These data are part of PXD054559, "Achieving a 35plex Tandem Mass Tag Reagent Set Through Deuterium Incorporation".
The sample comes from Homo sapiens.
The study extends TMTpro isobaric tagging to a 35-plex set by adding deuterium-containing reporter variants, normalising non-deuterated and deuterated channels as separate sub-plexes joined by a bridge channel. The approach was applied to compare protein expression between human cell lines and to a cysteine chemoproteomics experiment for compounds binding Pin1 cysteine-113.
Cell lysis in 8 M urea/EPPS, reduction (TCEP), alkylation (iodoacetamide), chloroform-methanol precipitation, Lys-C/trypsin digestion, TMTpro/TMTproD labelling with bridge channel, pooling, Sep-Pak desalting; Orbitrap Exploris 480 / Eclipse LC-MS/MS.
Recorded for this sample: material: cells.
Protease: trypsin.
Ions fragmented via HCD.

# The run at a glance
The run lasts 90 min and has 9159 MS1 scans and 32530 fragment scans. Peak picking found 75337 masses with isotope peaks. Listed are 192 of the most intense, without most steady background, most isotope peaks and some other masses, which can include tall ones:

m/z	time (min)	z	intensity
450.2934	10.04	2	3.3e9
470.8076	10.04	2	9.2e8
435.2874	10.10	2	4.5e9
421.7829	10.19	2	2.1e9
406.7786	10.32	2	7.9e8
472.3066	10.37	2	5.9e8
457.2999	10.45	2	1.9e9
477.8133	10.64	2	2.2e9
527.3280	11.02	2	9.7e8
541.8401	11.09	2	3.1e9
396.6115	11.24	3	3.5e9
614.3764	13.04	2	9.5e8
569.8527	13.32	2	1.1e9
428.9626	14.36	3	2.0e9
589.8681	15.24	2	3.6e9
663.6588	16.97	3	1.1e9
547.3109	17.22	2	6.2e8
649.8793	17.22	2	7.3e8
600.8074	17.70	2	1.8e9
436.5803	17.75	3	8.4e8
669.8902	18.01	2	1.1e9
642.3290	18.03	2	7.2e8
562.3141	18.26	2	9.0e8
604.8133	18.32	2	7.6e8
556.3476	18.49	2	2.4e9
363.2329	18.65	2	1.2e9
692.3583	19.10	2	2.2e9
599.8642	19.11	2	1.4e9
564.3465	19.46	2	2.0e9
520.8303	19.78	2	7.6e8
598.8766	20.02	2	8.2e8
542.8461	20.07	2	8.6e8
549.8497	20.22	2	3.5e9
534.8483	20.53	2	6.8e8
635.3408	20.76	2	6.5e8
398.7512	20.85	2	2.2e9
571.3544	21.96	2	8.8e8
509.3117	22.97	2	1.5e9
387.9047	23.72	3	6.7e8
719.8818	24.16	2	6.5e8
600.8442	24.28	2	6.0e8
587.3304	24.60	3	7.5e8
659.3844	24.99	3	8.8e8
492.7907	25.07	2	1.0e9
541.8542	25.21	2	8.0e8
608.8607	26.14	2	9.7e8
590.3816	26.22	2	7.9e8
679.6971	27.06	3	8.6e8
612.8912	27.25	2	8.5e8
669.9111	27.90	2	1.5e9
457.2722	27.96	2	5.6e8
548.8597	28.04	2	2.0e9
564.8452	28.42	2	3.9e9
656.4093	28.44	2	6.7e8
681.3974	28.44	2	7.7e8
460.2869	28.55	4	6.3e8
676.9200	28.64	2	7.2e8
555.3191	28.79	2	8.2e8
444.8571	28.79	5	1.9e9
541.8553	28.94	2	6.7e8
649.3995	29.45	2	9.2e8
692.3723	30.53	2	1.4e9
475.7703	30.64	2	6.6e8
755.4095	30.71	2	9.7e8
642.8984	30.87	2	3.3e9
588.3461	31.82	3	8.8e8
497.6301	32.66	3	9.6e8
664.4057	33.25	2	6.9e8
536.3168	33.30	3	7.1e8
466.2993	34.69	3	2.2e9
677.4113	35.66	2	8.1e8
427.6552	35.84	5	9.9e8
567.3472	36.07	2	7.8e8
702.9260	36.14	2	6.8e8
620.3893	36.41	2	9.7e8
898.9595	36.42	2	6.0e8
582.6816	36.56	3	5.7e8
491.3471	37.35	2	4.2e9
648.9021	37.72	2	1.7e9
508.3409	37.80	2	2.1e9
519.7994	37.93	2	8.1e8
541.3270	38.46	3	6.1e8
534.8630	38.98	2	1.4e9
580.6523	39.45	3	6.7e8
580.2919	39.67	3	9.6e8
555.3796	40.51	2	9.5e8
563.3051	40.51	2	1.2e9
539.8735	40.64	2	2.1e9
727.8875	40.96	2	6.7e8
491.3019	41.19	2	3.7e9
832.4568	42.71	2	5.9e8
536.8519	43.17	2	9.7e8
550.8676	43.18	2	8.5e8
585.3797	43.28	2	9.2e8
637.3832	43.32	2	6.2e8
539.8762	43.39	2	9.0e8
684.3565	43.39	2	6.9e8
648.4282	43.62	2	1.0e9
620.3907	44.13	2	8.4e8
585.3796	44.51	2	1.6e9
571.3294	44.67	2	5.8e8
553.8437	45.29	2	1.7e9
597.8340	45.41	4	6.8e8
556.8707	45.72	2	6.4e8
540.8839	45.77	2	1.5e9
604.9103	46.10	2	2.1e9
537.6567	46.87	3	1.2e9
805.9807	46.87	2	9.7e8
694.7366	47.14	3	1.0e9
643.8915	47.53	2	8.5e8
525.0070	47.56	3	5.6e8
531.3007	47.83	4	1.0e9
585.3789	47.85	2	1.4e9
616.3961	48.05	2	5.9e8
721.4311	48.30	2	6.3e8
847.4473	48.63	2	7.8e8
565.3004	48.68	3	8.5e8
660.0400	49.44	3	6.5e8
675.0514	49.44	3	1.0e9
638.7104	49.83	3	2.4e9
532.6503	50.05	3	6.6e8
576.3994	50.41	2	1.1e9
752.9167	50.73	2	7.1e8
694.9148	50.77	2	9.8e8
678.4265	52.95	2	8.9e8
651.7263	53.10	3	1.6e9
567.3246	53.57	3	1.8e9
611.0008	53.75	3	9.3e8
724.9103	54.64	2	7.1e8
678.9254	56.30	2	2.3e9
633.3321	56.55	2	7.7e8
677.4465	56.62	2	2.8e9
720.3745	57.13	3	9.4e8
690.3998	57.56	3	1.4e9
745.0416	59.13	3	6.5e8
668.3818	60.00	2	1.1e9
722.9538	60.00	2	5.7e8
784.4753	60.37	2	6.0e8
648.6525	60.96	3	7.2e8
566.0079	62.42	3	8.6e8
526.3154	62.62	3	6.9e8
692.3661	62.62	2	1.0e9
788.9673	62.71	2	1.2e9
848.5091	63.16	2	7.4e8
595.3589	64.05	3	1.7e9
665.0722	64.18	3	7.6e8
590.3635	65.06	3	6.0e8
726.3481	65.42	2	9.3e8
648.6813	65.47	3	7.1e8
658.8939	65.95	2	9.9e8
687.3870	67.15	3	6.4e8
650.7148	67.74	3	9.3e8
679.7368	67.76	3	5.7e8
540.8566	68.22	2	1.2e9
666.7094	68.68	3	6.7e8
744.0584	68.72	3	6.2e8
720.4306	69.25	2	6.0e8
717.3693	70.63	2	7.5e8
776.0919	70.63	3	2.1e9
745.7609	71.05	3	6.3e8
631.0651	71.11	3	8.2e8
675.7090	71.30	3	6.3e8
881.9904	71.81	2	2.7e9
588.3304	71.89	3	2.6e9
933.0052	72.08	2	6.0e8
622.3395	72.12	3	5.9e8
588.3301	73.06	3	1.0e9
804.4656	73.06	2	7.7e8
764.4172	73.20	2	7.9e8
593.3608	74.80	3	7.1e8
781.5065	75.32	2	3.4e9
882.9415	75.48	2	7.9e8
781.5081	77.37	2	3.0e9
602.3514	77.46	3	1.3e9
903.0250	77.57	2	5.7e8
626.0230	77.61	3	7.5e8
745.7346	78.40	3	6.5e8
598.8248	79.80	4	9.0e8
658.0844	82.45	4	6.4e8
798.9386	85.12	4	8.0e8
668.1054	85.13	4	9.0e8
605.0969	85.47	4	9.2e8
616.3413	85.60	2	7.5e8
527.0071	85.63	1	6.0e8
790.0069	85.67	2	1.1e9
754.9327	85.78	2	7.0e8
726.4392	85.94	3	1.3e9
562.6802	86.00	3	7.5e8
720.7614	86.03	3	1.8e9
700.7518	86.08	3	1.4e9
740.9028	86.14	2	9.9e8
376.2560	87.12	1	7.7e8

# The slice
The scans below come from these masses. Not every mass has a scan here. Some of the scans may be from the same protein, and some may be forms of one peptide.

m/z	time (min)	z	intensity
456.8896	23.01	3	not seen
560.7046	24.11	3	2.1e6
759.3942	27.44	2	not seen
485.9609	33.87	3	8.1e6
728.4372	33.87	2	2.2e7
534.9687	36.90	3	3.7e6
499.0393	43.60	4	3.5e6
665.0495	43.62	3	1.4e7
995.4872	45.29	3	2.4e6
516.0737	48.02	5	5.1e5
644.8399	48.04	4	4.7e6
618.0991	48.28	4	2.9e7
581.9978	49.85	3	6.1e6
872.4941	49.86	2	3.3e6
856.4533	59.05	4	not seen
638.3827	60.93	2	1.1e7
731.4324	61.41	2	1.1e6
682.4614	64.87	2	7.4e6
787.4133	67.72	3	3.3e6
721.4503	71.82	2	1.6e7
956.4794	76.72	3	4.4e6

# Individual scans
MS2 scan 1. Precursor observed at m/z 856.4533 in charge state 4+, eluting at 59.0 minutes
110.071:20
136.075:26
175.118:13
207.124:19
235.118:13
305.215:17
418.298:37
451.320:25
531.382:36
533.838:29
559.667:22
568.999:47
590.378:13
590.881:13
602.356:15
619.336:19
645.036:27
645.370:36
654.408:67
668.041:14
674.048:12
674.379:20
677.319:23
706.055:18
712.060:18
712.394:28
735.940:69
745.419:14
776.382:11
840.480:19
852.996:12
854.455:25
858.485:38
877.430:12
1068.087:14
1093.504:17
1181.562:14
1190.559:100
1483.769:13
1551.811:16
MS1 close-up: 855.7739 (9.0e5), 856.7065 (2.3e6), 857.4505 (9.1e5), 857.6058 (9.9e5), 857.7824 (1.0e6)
Candidate sequences: {"[+304.2071]-RPALPVQLQYPHVESNVPSETVSEASQR": "almost certain, 98%"}
Assigned peaks: imm H at 110.071 | imm Y at 136.075 | y1 at 175.118 | internal PH-CO at 207.124 | internal PH at 235.118 | tag ion at 305.215 | b7 2+ at 533.838 | b12 3+ at 568.999 | b8 2+ at 590.378 | b8 2+ M+1 at 590.881 | b14 3+ at 645.036 | b14 3+ M+1 at 645.370 | b9 2+ at 654.408 | b15 3+ at 674.048 | b15 3+ M+1 at 674.379 | y6 at 677.319 | b16 3+ at 712.060 | b16 3+ M+1 at 712.394 | b10 2+ at 735.940 | y7 at 776.382 | b12 2+ at 852.996 | y8 at 877.430 | y10 at 1093.504 | y11 at 1190.559 | b26-H2O 2+ at 1551.811

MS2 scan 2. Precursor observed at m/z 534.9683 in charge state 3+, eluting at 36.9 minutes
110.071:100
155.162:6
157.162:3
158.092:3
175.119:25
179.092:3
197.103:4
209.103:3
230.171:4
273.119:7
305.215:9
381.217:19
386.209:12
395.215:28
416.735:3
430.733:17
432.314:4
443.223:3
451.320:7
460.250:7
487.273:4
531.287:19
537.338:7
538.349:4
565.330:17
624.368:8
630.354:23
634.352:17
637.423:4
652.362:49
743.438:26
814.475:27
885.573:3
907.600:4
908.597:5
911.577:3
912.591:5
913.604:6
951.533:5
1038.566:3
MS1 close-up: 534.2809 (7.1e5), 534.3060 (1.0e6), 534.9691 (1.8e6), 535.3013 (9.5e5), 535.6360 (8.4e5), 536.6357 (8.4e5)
Candidate sequences: {"[+304.2071]-PYSHALVAGIDR": "almost certain, 99%"}
Assigned peaks: imm H at 110.071 | y1-NH3 at 158.092 | y1 at 175.119 | internal HA at 209.103 | y2-NH3 at 273.119 | tag ion at 305.215 | b4 2+ at 395.215 | b5 2+ at 430.733 | y4-NH3 at 443.223 | y4 at 460.250 | b6 2+ at 487.273 | y5 at 531.287 | a2 at 537.338 | b2 at 565.330 | a3 at 624.368 | y6 at 630.354 | b3-H2O at 634.352 | b3 at 652.362 | y7 at 743.438 | y8 at 814.475 | y9 at 951.533 | y10 at 1038.566

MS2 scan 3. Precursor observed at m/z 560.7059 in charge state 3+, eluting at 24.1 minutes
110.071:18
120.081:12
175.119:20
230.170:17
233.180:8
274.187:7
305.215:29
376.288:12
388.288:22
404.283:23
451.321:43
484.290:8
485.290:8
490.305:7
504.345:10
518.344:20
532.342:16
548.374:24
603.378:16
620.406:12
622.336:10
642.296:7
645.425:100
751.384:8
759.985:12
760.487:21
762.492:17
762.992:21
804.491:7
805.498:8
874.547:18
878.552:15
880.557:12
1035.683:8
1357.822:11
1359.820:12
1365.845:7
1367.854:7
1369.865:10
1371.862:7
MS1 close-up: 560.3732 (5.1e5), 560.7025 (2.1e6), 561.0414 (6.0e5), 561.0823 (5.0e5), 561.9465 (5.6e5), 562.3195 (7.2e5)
Candidate sequences: {"[+304.2071]-VQAK[+304.2071]PPK[+304.2071]": "almost certain, 99%"}
Assigned peaks: tag ion at 305.215 | a1 at 376.288 | b1 at 404.283 | y1 at 451.321 | a2 at 504.345 | b4 2+ at 518.344 | b2 at 532.342 | y2 at 548.374 | b3 at 603.378 | y3 at 645.425 | b4 at 1035.683

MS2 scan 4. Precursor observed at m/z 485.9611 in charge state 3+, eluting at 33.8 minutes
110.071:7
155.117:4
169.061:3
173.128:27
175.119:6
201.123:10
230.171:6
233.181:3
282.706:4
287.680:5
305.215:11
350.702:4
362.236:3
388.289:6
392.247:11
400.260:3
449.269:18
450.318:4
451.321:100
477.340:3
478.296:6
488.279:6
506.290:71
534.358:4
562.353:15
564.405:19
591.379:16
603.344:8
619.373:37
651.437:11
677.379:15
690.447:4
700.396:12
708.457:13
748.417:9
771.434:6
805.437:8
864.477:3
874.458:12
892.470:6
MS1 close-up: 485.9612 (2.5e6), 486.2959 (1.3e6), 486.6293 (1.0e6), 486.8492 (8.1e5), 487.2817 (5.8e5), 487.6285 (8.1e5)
Candidate sequences: {"[+304.2071]-SNLEGSLK[+304.2071]": "almost certain, 99%"}
Assigned peaks: internal SL-CO at 173.128 | internal SL at 201.123 | y2 2+ at 282.706 | tag ion at 305.215 | b1 at 392.247 | y1 at 451.321 | a2 at 478.296 | b2-H2O at 488.279 | b2 at 506.290 | y2 at 564.405 | a3 at 591.379 | b3 at 619.373 | y3 at 651.437 | y4-H2O at 690.447 | y4 at 708.457 | b4 at 748.417 | b5 at 805.437 | a6 at 864.477 | b6-H2O at 874.458 | b6 at 892.470

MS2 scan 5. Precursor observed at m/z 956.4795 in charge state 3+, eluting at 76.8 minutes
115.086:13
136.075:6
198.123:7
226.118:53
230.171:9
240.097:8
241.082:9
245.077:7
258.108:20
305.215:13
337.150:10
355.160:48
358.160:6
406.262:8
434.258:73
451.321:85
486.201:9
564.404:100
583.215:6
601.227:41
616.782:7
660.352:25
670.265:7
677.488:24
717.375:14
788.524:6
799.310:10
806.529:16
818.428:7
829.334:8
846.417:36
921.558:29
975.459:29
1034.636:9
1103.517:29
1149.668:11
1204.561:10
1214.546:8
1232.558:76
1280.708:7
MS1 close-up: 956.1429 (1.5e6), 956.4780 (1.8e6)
Candidate sequences: {"[+304.2071]-EPEGEEQEPQEMDIDEILK[+304.2071] selected as M+1": "highly likely, 95%"}
Assigned peaks: internal PQ-CO at 198.123 | internal PQ at 226.118 | internal EQ-H2O at 240.097 | internal DE at 245.077 | internal EQ at 258.108 | tag ion at 305.215 | internal QEP-H2O at 337.150 | internal QEP at 355.160 | internal IDE at 358.160 | a1 at 406.262 | b1 at 434.258 | y1 at 451.321 | internal PQEM at 486.201 | y2 at 564.404 | internal PQEMD at 601.227 | b3 at 660.352 | internal PEGEEQ at 670.265 | y3 at 677.488 | b4 at 717.375 | y4-H2O at 788.524 | y4 at 806.529 | b5 at 846.417 | y5 at 921.558 | b6 at 975.459 | y6 at 1034.636 | b7 at 1103.517 | y7 at 1149.668 | a8 at 1204.561 | b8-H2O at 1214.546 | b8 at 1232.558 | y8 at 1280.708

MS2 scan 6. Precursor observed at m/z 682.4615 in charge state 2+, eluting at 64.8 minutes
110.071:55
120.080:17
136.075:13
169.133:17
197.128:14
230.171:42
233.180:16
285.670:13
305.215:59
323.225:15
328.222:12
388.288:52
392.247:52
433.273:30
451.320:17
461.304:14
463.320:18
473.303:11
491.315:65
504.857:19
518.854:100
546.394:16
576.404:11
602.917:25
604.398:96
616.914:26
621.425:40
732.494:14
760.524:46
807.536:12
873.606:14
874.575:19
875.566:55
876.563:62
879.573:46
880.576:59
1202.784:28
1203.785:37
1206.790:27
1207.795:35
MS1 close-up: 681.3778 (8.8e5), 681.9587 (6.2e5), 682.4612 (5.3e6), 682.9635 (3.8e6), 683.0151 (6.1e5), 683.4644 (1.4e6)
Candidate sequences: {"[+304.2071]-SVLK[+304.2071]PVL": "highly likely, 95%"}
Assigned peaks: tag ion at 305.215 | y3 at 328.222 | b1 at 392.247 | a2 at 463.320 | b2-H2O at 473.303 | b2 at 491.315 | b4 2+ at 518.854 | a3 at 576.404 | b3 at 604.398 | b6 2+ at 616.914 | y4 at 760.524 | y5 at 873.606

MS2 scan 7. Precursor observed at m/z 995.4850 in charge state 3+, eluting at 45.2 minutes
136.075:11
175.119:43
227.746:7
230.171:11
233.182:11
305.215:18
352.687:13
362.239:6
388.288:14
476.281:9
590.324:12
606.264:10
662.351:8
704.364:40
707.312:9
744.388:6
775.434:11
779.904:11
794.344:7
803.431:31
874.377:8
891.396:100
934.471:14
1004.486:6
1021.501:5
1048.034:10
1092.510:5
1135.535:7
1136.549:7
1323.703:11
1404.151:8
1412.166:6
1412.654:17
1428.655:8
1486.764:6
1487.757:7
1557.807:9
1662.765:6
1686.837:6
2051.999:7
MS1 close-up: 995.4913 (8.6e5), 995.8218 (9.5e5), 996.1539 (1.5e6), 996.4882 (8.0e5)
Candidate sequences: {"[+304.2071]-GNNNVMSNYEAYK[+304.2071]PSTGAMGDR": "almost certain, 99%"}
Assigned peaks: imm Y at 136.075 | y1 at 175.119 | tag ion at 305.215 | b1 at 362.239 | b2 at 476.281 | b3 at 590.324 | y6 at 606.264 | y10 2+ at 662.351 | b4 at 704.364 | y7 at 707.312 | a5 at 775.434 | y8 at 794.344 | b5 at 803.431 | y9-NH3 at 874.377 | y9 at 891.396 | b6 at 934.471 | b7-NH3 at 1004.486 | b7 at 1021.501 | b8 at 1135.535 | y10 at 1323.703 | y11 at 1486.764 | y11 M+1 at 1487.757 | y12 at 1557.807 | y13 at 1686.837

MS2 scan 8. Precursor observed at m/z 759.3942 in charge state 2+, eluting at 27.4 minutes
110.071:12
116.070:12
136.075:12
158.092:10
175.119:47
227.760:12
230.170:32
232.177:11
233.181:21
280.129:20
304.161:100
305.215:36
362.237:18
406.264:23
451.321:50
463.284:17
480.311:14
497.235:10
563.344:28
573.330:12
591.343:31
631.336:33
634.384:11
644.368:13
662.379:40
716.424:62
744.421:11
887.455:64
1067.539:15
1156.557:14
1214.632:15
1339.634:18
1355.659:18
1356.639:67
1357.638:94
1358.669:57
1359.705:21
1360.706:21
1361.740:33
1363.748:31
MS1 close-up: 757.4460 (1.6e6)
Candidate sequences: {"[+304.2071]-GPGDINLQDER": "almost certain, 99%"}
Assigned peaks: y1-NH3 at 158.092 | y1 at 175.119 | y2 at 304.161 | tag ion at 305.215 | b1 at 362.237 | internal PGDIN at 497.235 | b4 at 631.336 | a5 at 716.424 | b5 at 744.421 | y7 at 887.455 | y10 at 1156.557 | b9 at 1214.632

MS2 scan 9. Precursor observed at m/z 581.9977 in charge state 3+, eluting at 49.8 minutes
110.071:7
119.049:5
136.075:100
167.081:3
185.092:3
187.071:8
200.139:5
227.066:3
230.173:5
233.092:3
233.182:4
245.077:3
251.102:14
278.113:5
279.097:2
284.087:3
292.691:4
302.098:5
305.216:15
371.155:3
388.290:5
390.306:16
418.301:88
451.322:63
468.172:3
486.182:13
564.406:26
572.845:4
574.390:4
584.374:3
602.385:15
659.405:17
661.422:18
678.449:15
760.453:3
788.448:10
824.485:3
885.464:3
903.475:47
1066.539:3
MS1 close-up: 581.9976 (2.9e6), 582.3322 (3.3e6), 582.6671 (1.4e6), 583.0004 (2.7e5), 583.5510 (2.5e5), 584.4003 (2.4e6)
Candidate sequences: {"[+304.2071]-LPSGEDYNLK[+304.2071]": "almost certain, 99%"}
Assigned peaks: imm Y at 136.075 | internal PS-H2O at 167.081 | internal PS at 185.092 | internal GE at 187.071 | internal ED-H2O at 227.066 | internal ED at 245.077 | internal DY-CO at 251.102 | internal YN at 278.113 | internal DY at 279.097 | internal GED-H2O at 284.087 | internal GED at 302.098 | tag ion at 305.216 | internal PSGE at 371.155 | a1 at 390.306 | b1 at 418.301 | y1 at 451.322 | internal PSGED at 486.182 | y2 at 564.406 | a3 at 574.390 | b3-H2O at 584.374 | b3 at 602.385 | b4 at 659.405 | y3-NH3 at 661.422 | y3 at 678.449 | a5 at 760.453 | b5 at 788.448 | y4-NH3 at 824.485 | b6-H2O at 885.464 | b6 at 903.475 | b7 at 1066.539

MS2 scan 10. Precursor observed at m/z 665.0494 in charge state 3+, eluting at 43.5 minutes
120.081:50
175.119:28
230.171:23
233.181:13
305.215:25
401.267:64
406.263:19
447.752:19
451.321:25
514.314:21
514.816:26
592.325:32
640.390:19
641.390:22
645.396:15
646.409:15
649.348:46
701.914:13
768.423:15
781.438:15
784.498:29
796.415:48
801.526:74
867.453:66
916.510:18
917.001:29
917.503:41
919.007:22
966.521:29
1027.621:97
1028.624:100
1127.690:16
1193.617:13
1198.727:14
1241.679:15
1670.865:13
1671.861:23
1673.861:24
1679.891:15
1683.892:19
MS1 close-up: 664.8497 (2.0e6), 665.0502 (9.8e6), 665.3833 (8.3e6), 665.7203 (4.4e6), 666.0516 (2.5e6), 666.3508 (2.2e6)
Candidate sequences: {"[+304.2071]-TADGFAVPEPPK[+304.2071]R": "almost certain, 99%"}
Assigned peaks: imm F at 120.081 | y1 at 175.119 | tag ion at 305.215 | y4 2+ at 401.267 | b1 at 406.263 | y6 2+ at 514.314 | y6 2+ M+1 at 514.816 | b3 at 592.325 | b4 at 649.348 | a5 at 768.423 | y4-NH3 at 784.498 | b5 at 796.415 | y4 at 801.526 | b6 at 867.453 | b7 at 966.521 | y6 at 1027.621 | y6 M+1 at 1028.624

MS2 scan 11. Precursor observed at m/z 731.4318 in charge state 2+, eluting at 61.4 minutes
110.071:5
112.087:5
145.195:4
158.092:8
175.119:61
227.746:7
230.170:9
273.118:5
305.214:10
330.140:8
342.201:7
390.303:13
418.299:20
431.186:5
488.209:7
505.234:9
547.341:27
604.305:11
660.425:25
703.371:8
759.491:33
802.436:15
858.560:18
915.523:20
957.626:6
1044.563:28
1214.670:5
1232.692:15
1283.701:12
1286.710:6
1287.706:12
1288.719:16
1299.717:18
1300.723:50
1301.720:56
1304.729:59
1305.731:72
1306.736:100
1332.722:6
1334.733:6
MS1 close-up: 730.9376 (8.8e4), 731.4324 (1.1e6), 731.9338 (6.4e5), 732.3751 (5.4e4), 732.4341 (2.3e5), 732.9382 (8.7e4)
Candidate sequences: {"[+304.2071]-IEIVVVGTGDR": "almost certain, 99%"}
Assigned peaks: imm R-NH3 at 112.087 | y1-NH3 at 158.092 | y1 at 175.119 | y2-NH3 at 273.118 | tag ion at 305.214 | y3-NH3 at 330.140 | internal EIV at 342.201 | a1 at 390.303 | b1 at 418.299 | y4-NH3 at 431.186 | y5-NH3 at 488.209 | y5 at 505.234 | b2 at 547.341 | y6 at 604.305 | b3 at 660.425 | y7 at 703.371 | b4 at 759.491 | y8 at 802.436 | b5 at 858.560 | y9 at 915.523 | b6 at 957.626 | y10 at 1044.563

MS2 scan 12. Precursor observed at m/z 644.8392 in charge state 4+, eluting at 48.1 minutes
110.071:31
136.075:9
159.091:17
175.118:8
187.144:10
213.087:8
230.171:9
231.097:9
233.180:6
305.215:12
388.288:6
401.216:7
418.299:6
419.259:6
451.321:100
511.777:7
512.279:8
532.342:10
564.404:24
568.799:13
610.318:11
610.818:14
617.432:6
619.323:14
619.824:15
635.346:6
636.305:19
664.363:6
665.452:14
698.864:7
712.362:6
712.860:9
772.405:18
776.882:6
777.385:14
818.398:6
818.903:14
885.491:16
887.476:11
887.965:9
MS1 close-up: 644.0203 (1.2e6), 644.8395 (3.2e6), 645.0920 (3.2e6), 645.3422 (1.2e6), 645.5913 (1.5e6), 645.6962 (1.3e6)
Candidate sequences: {"[+304.2071]-GWSHIHNTWETEETLK[+304.2071]": "almost certain, 99%"}
Assigned peaks: imm H at 110.071 | imm W at 159.091 | internal ET-H2O at 213.087 | internal ET at 231.097 | tag ion at 305.215 | y1 at 451.321 | b6 2+ at 511.777 | b6 2+ M+1 at 512.279 | y2 at 564.404 | b7 2+ at 568.799 | b8-H2O 2+ at 610.318 | b8-H2O 2+ M+1 at 610.818 | b8 2+ at 619.323 | b8 2+ M+1 at 619.824 | b3 at 635.346 | y3 at 665.452 | b9 2+ at 712.362 | b9 2+ M+1 at 712.860 | b4 at 772.405 | b10 2+ at 776.882 | b11-H2O 2+ at 818.398 | b5 at 885.491

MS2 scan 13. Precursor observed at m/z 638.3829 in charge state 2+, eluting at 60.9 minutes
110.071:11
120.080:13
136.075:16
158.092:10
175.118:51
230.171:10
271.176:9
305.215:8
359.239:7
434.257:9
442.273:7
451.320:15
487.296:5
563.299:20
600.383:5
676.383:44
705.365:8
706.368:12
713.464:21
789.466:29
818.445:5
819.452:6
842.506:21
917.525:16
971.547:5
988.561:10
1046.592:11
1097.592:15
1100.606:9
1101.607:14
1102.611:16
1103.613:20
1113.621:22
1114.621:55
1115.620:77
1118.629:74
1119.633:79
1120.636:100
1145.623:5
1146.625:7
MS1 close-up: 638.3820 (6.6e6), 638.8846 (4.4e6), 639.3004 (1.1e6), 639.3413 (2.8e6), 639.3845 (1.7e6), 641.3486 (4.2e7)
Candidate sequences: {"[+304.2071]-EELLQALR": "almost certain, 99%"}
Assigned peaks: y1-NH3 at 158.092 | y1 at 175.118 | y2-NH3 at 271.176 | tag ion at 305.215 | y3 at 359.239 | b1 at 434.257 | y4 at 487.296 | b2 at 563.299 | y5 at 600.383 | b3 at 676.383 | y6 at 713.464 | b4 at 789.466 | y7 at 842.506 | b5 at 917.525 | b6 at 988.561

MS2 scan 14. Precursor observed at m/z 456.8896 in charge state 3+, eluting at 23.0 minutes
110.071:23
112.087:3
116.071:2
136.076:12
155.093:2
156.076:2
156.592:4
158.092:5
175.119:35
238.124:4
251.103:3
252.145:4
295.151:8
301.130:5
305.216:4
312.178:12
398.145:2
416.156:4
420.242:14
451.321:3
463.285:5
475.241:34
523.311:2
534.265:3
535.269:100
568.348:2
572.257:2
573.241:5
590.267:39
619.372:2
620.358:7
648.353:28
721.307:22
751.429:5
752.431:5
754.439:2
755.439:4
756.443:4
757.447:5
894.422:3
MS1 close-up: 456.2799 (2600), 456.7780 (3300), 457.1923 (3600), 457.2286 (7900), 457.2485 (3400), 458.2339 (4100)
Candidate sequences: {"[+304.2071]-DDLMDYHR": "almost certain, 99%"}
Assigned peaks: imm H at 110.071 | imm R-NH3 at 112.087 | imm Y at 136.076 | y2 2+ at 156.592 | y1-NH3 at 158.092 | y1 at 175.119 | y3 2+ at 238.124 | y2-NH3 at 295.151 | internal YH at 301.130 | tag ion at 305.216 | y2 at 312.178 | internal DYH at 416.156 | b1 at 420.242 | y3 at 475.241 | b2 at 535.269 | y4-H2O at 572.257 | y4-NH3 at 573.241 | y4 at 590.267 | a3 at 620.358 | b3 at 648.353 | y5 at 721.307 | b5 at 894.422

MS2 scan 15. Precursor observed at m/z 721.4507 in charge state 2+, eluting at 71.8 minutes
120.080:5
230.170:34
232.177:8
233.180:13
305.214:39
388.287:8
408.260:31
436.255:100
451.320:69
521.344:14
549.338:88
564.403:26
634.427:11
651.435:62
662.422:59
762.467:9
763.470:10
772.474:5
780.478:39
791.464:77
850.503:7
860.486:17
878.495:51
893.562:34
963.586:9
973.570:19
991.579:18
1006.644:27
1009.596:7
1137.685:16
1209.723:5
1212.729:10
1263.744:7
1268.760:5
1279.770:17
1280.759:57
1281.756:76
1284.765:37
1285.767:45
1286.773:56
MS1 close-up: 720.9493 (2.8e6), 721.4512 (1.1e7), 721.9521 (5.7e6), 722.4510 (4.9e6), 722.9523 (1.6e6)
Candidate sequences: {"[+304.2071]-MLLESLK[+304.2071]": "almost certain, 99%"}
Assigned peaks: tag ion at 305.214 | a1 at 408.260 | b1 at 436.255 | y1 at 451.320 | a2 at 521.344 | b2 at 549.338 | y2 at 564.403 | a3 at 634.427 | y3 at 651.435 | b3 at 662.422 | y4-H2O at 762.467 | a4 at 763.470 | y4 at 780.478 | b4 at 791.464 | a5 at 850.503 | b5-H2O at 860.486 | b5 at 878.495 | y5 at 893.562 | a6 at 963.586 | b6-H2O at 973.570 | b6 at 991.579 | y6 at 1006.644

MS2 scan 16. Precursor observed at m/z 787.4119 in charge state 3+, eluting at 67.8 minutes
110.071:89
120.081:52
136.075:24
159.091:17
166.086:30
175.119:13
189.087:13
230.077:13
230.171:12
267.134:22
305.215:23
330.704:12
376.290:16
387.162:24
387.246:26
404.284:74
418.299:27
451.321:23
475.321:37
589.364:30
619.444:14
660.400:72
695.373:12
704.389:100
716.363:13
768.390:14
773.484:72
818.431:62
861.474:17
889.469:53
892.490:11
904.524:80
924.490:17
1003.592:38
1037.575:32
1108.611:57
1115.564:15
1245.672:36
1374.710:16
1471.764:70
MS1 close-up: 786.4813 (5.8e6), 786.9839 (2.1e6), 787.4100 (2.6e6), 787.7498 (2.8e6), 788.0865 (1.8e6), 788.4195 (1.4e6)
Candidate sequences: {"[+304.2071]-VANDNAPEHALRPGFLSTF": "almost certain, 99%"}
Assigned peaks: imm H at 110.071 | imm F at 120.081 | y1 at 166.086 | internal ST at 189.087 | internal ND at 230.077 | y2 at 267.134 | tag ion at 305.215 | a1 at 376.290 | b1 at 404.284 | b2 at 475.321 | b3 at 589.364 | b4 at 704.389 | y7 at 768.390 | b5 at 818.431 | a6 at 861.474 | b6 at 889.469 | y8 at 924.490 | y9 at 1037.575 | y10 at 1108.611 | b8 at 1115.564 | y11 at 1245.672 | y12 at 1374.710 | y13 at 1471.764

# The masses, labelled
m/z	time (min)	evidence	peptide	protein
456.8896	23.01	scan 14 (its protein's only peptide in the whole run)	[+304.2071]-DDLMDYHR	PHLDB2 (rests on one peptide)
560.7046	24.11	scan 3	[+304.2071]-VQAK[+304.2071]PPK[+304.2071]	CHD1
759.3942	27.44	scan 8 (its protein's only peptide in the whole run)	[+304.2071]-GPGDINLQDER	ARHGAP23 (rests on one peptide)
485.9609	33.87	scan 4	[+304.2071]-SNLEGSLK[+304.2071]	CHD1
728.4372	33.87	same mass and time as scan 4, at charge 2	[+304.2071]-SNLEGSLK[+304.2071]	CHD1
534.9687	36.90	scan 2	[+304.2071]-PYSHALVAGIDR	RPL27
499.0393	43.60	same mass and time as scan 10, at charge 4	[+304.2071]-TADGFAVPEPPK[+304.2071]R	DDX42
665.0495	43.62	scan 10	[+304.2071]-TADGFAVPEPPK[+304.2071]R	DDX42
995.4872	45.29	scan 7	[+304.2071]-GNNNVMSNYEAYK[+304.2071]PSTGAMGDR	DDX42
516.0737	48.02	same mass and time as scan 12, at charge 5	[+304.2071]-GWSHIHNTWETEETLK[+304.2071]	CHD1
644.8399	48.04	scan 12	[+304.2071]-GWSHIHNTWETEETLK[+304.2071]	CHD1
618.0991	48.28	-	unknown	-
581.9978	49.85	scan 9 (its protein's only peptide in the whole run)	[+304.2071]-LPSGEDYNLK[+304.2071]	SUGT1 (rests on one peptide)
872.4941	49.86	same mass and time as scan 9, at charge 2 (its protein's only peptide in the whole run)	[+304.2071]-LPSGEDYNLK[+304.2071]	SUGT1 (rests on one peptide)
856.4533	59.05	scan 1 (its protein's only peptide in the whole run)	[+304.2071]-RPALPVQLQYPHVESNVPSETVSEASQR	HYLS1 (rests on one peptide)
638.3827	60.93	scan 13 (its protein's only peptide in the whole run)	[+304.2071]-EELLQALR	EXD2 (rests on one peptide)
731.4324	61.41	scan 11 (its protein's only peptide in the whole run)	[+304.2071]-IEIVVVGTGDR	NDUFAF3 (rests on one peptide)
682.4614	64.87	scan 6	[+304.2071]-SVLK[+304.2071]PVL	FBXO30
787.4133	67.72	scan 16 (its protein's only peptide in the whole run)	[+304.2071]-VANDNAPEHALRPGFLSTF	LAMTOR3 (rests on one peptide)
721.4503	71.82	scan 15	[+304.2071]-MLLESLK[+304.2071]	FBXO30
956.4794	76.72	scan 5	[+304.2071]-EPEGEEQEPQEMDIDEILK[+304.2071] selected as M+1	CHD1

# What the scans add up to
- Scans 3, 4, 5 and 12: 4 peptides of Chromodomain-helicase-DNA-binding protein 1 (CHD1, O14646). These scans cover residues 74-80, 324-339, 979-997 and 1617-1624 of its 1710 residues.
- Scans 6 and 15: 2 peptides of F-box only protein 30 (FBXO30, Q8TB52). These scans cover residues 131-137 and 739-745 of its 745 residues.
- Scans 7 and 10: 2 peptides of ATP-dependent RNA helicase DDX42 (DDX42, Q86XP3). These scans cover residues 674-695 and 919-931 of its 938 residues.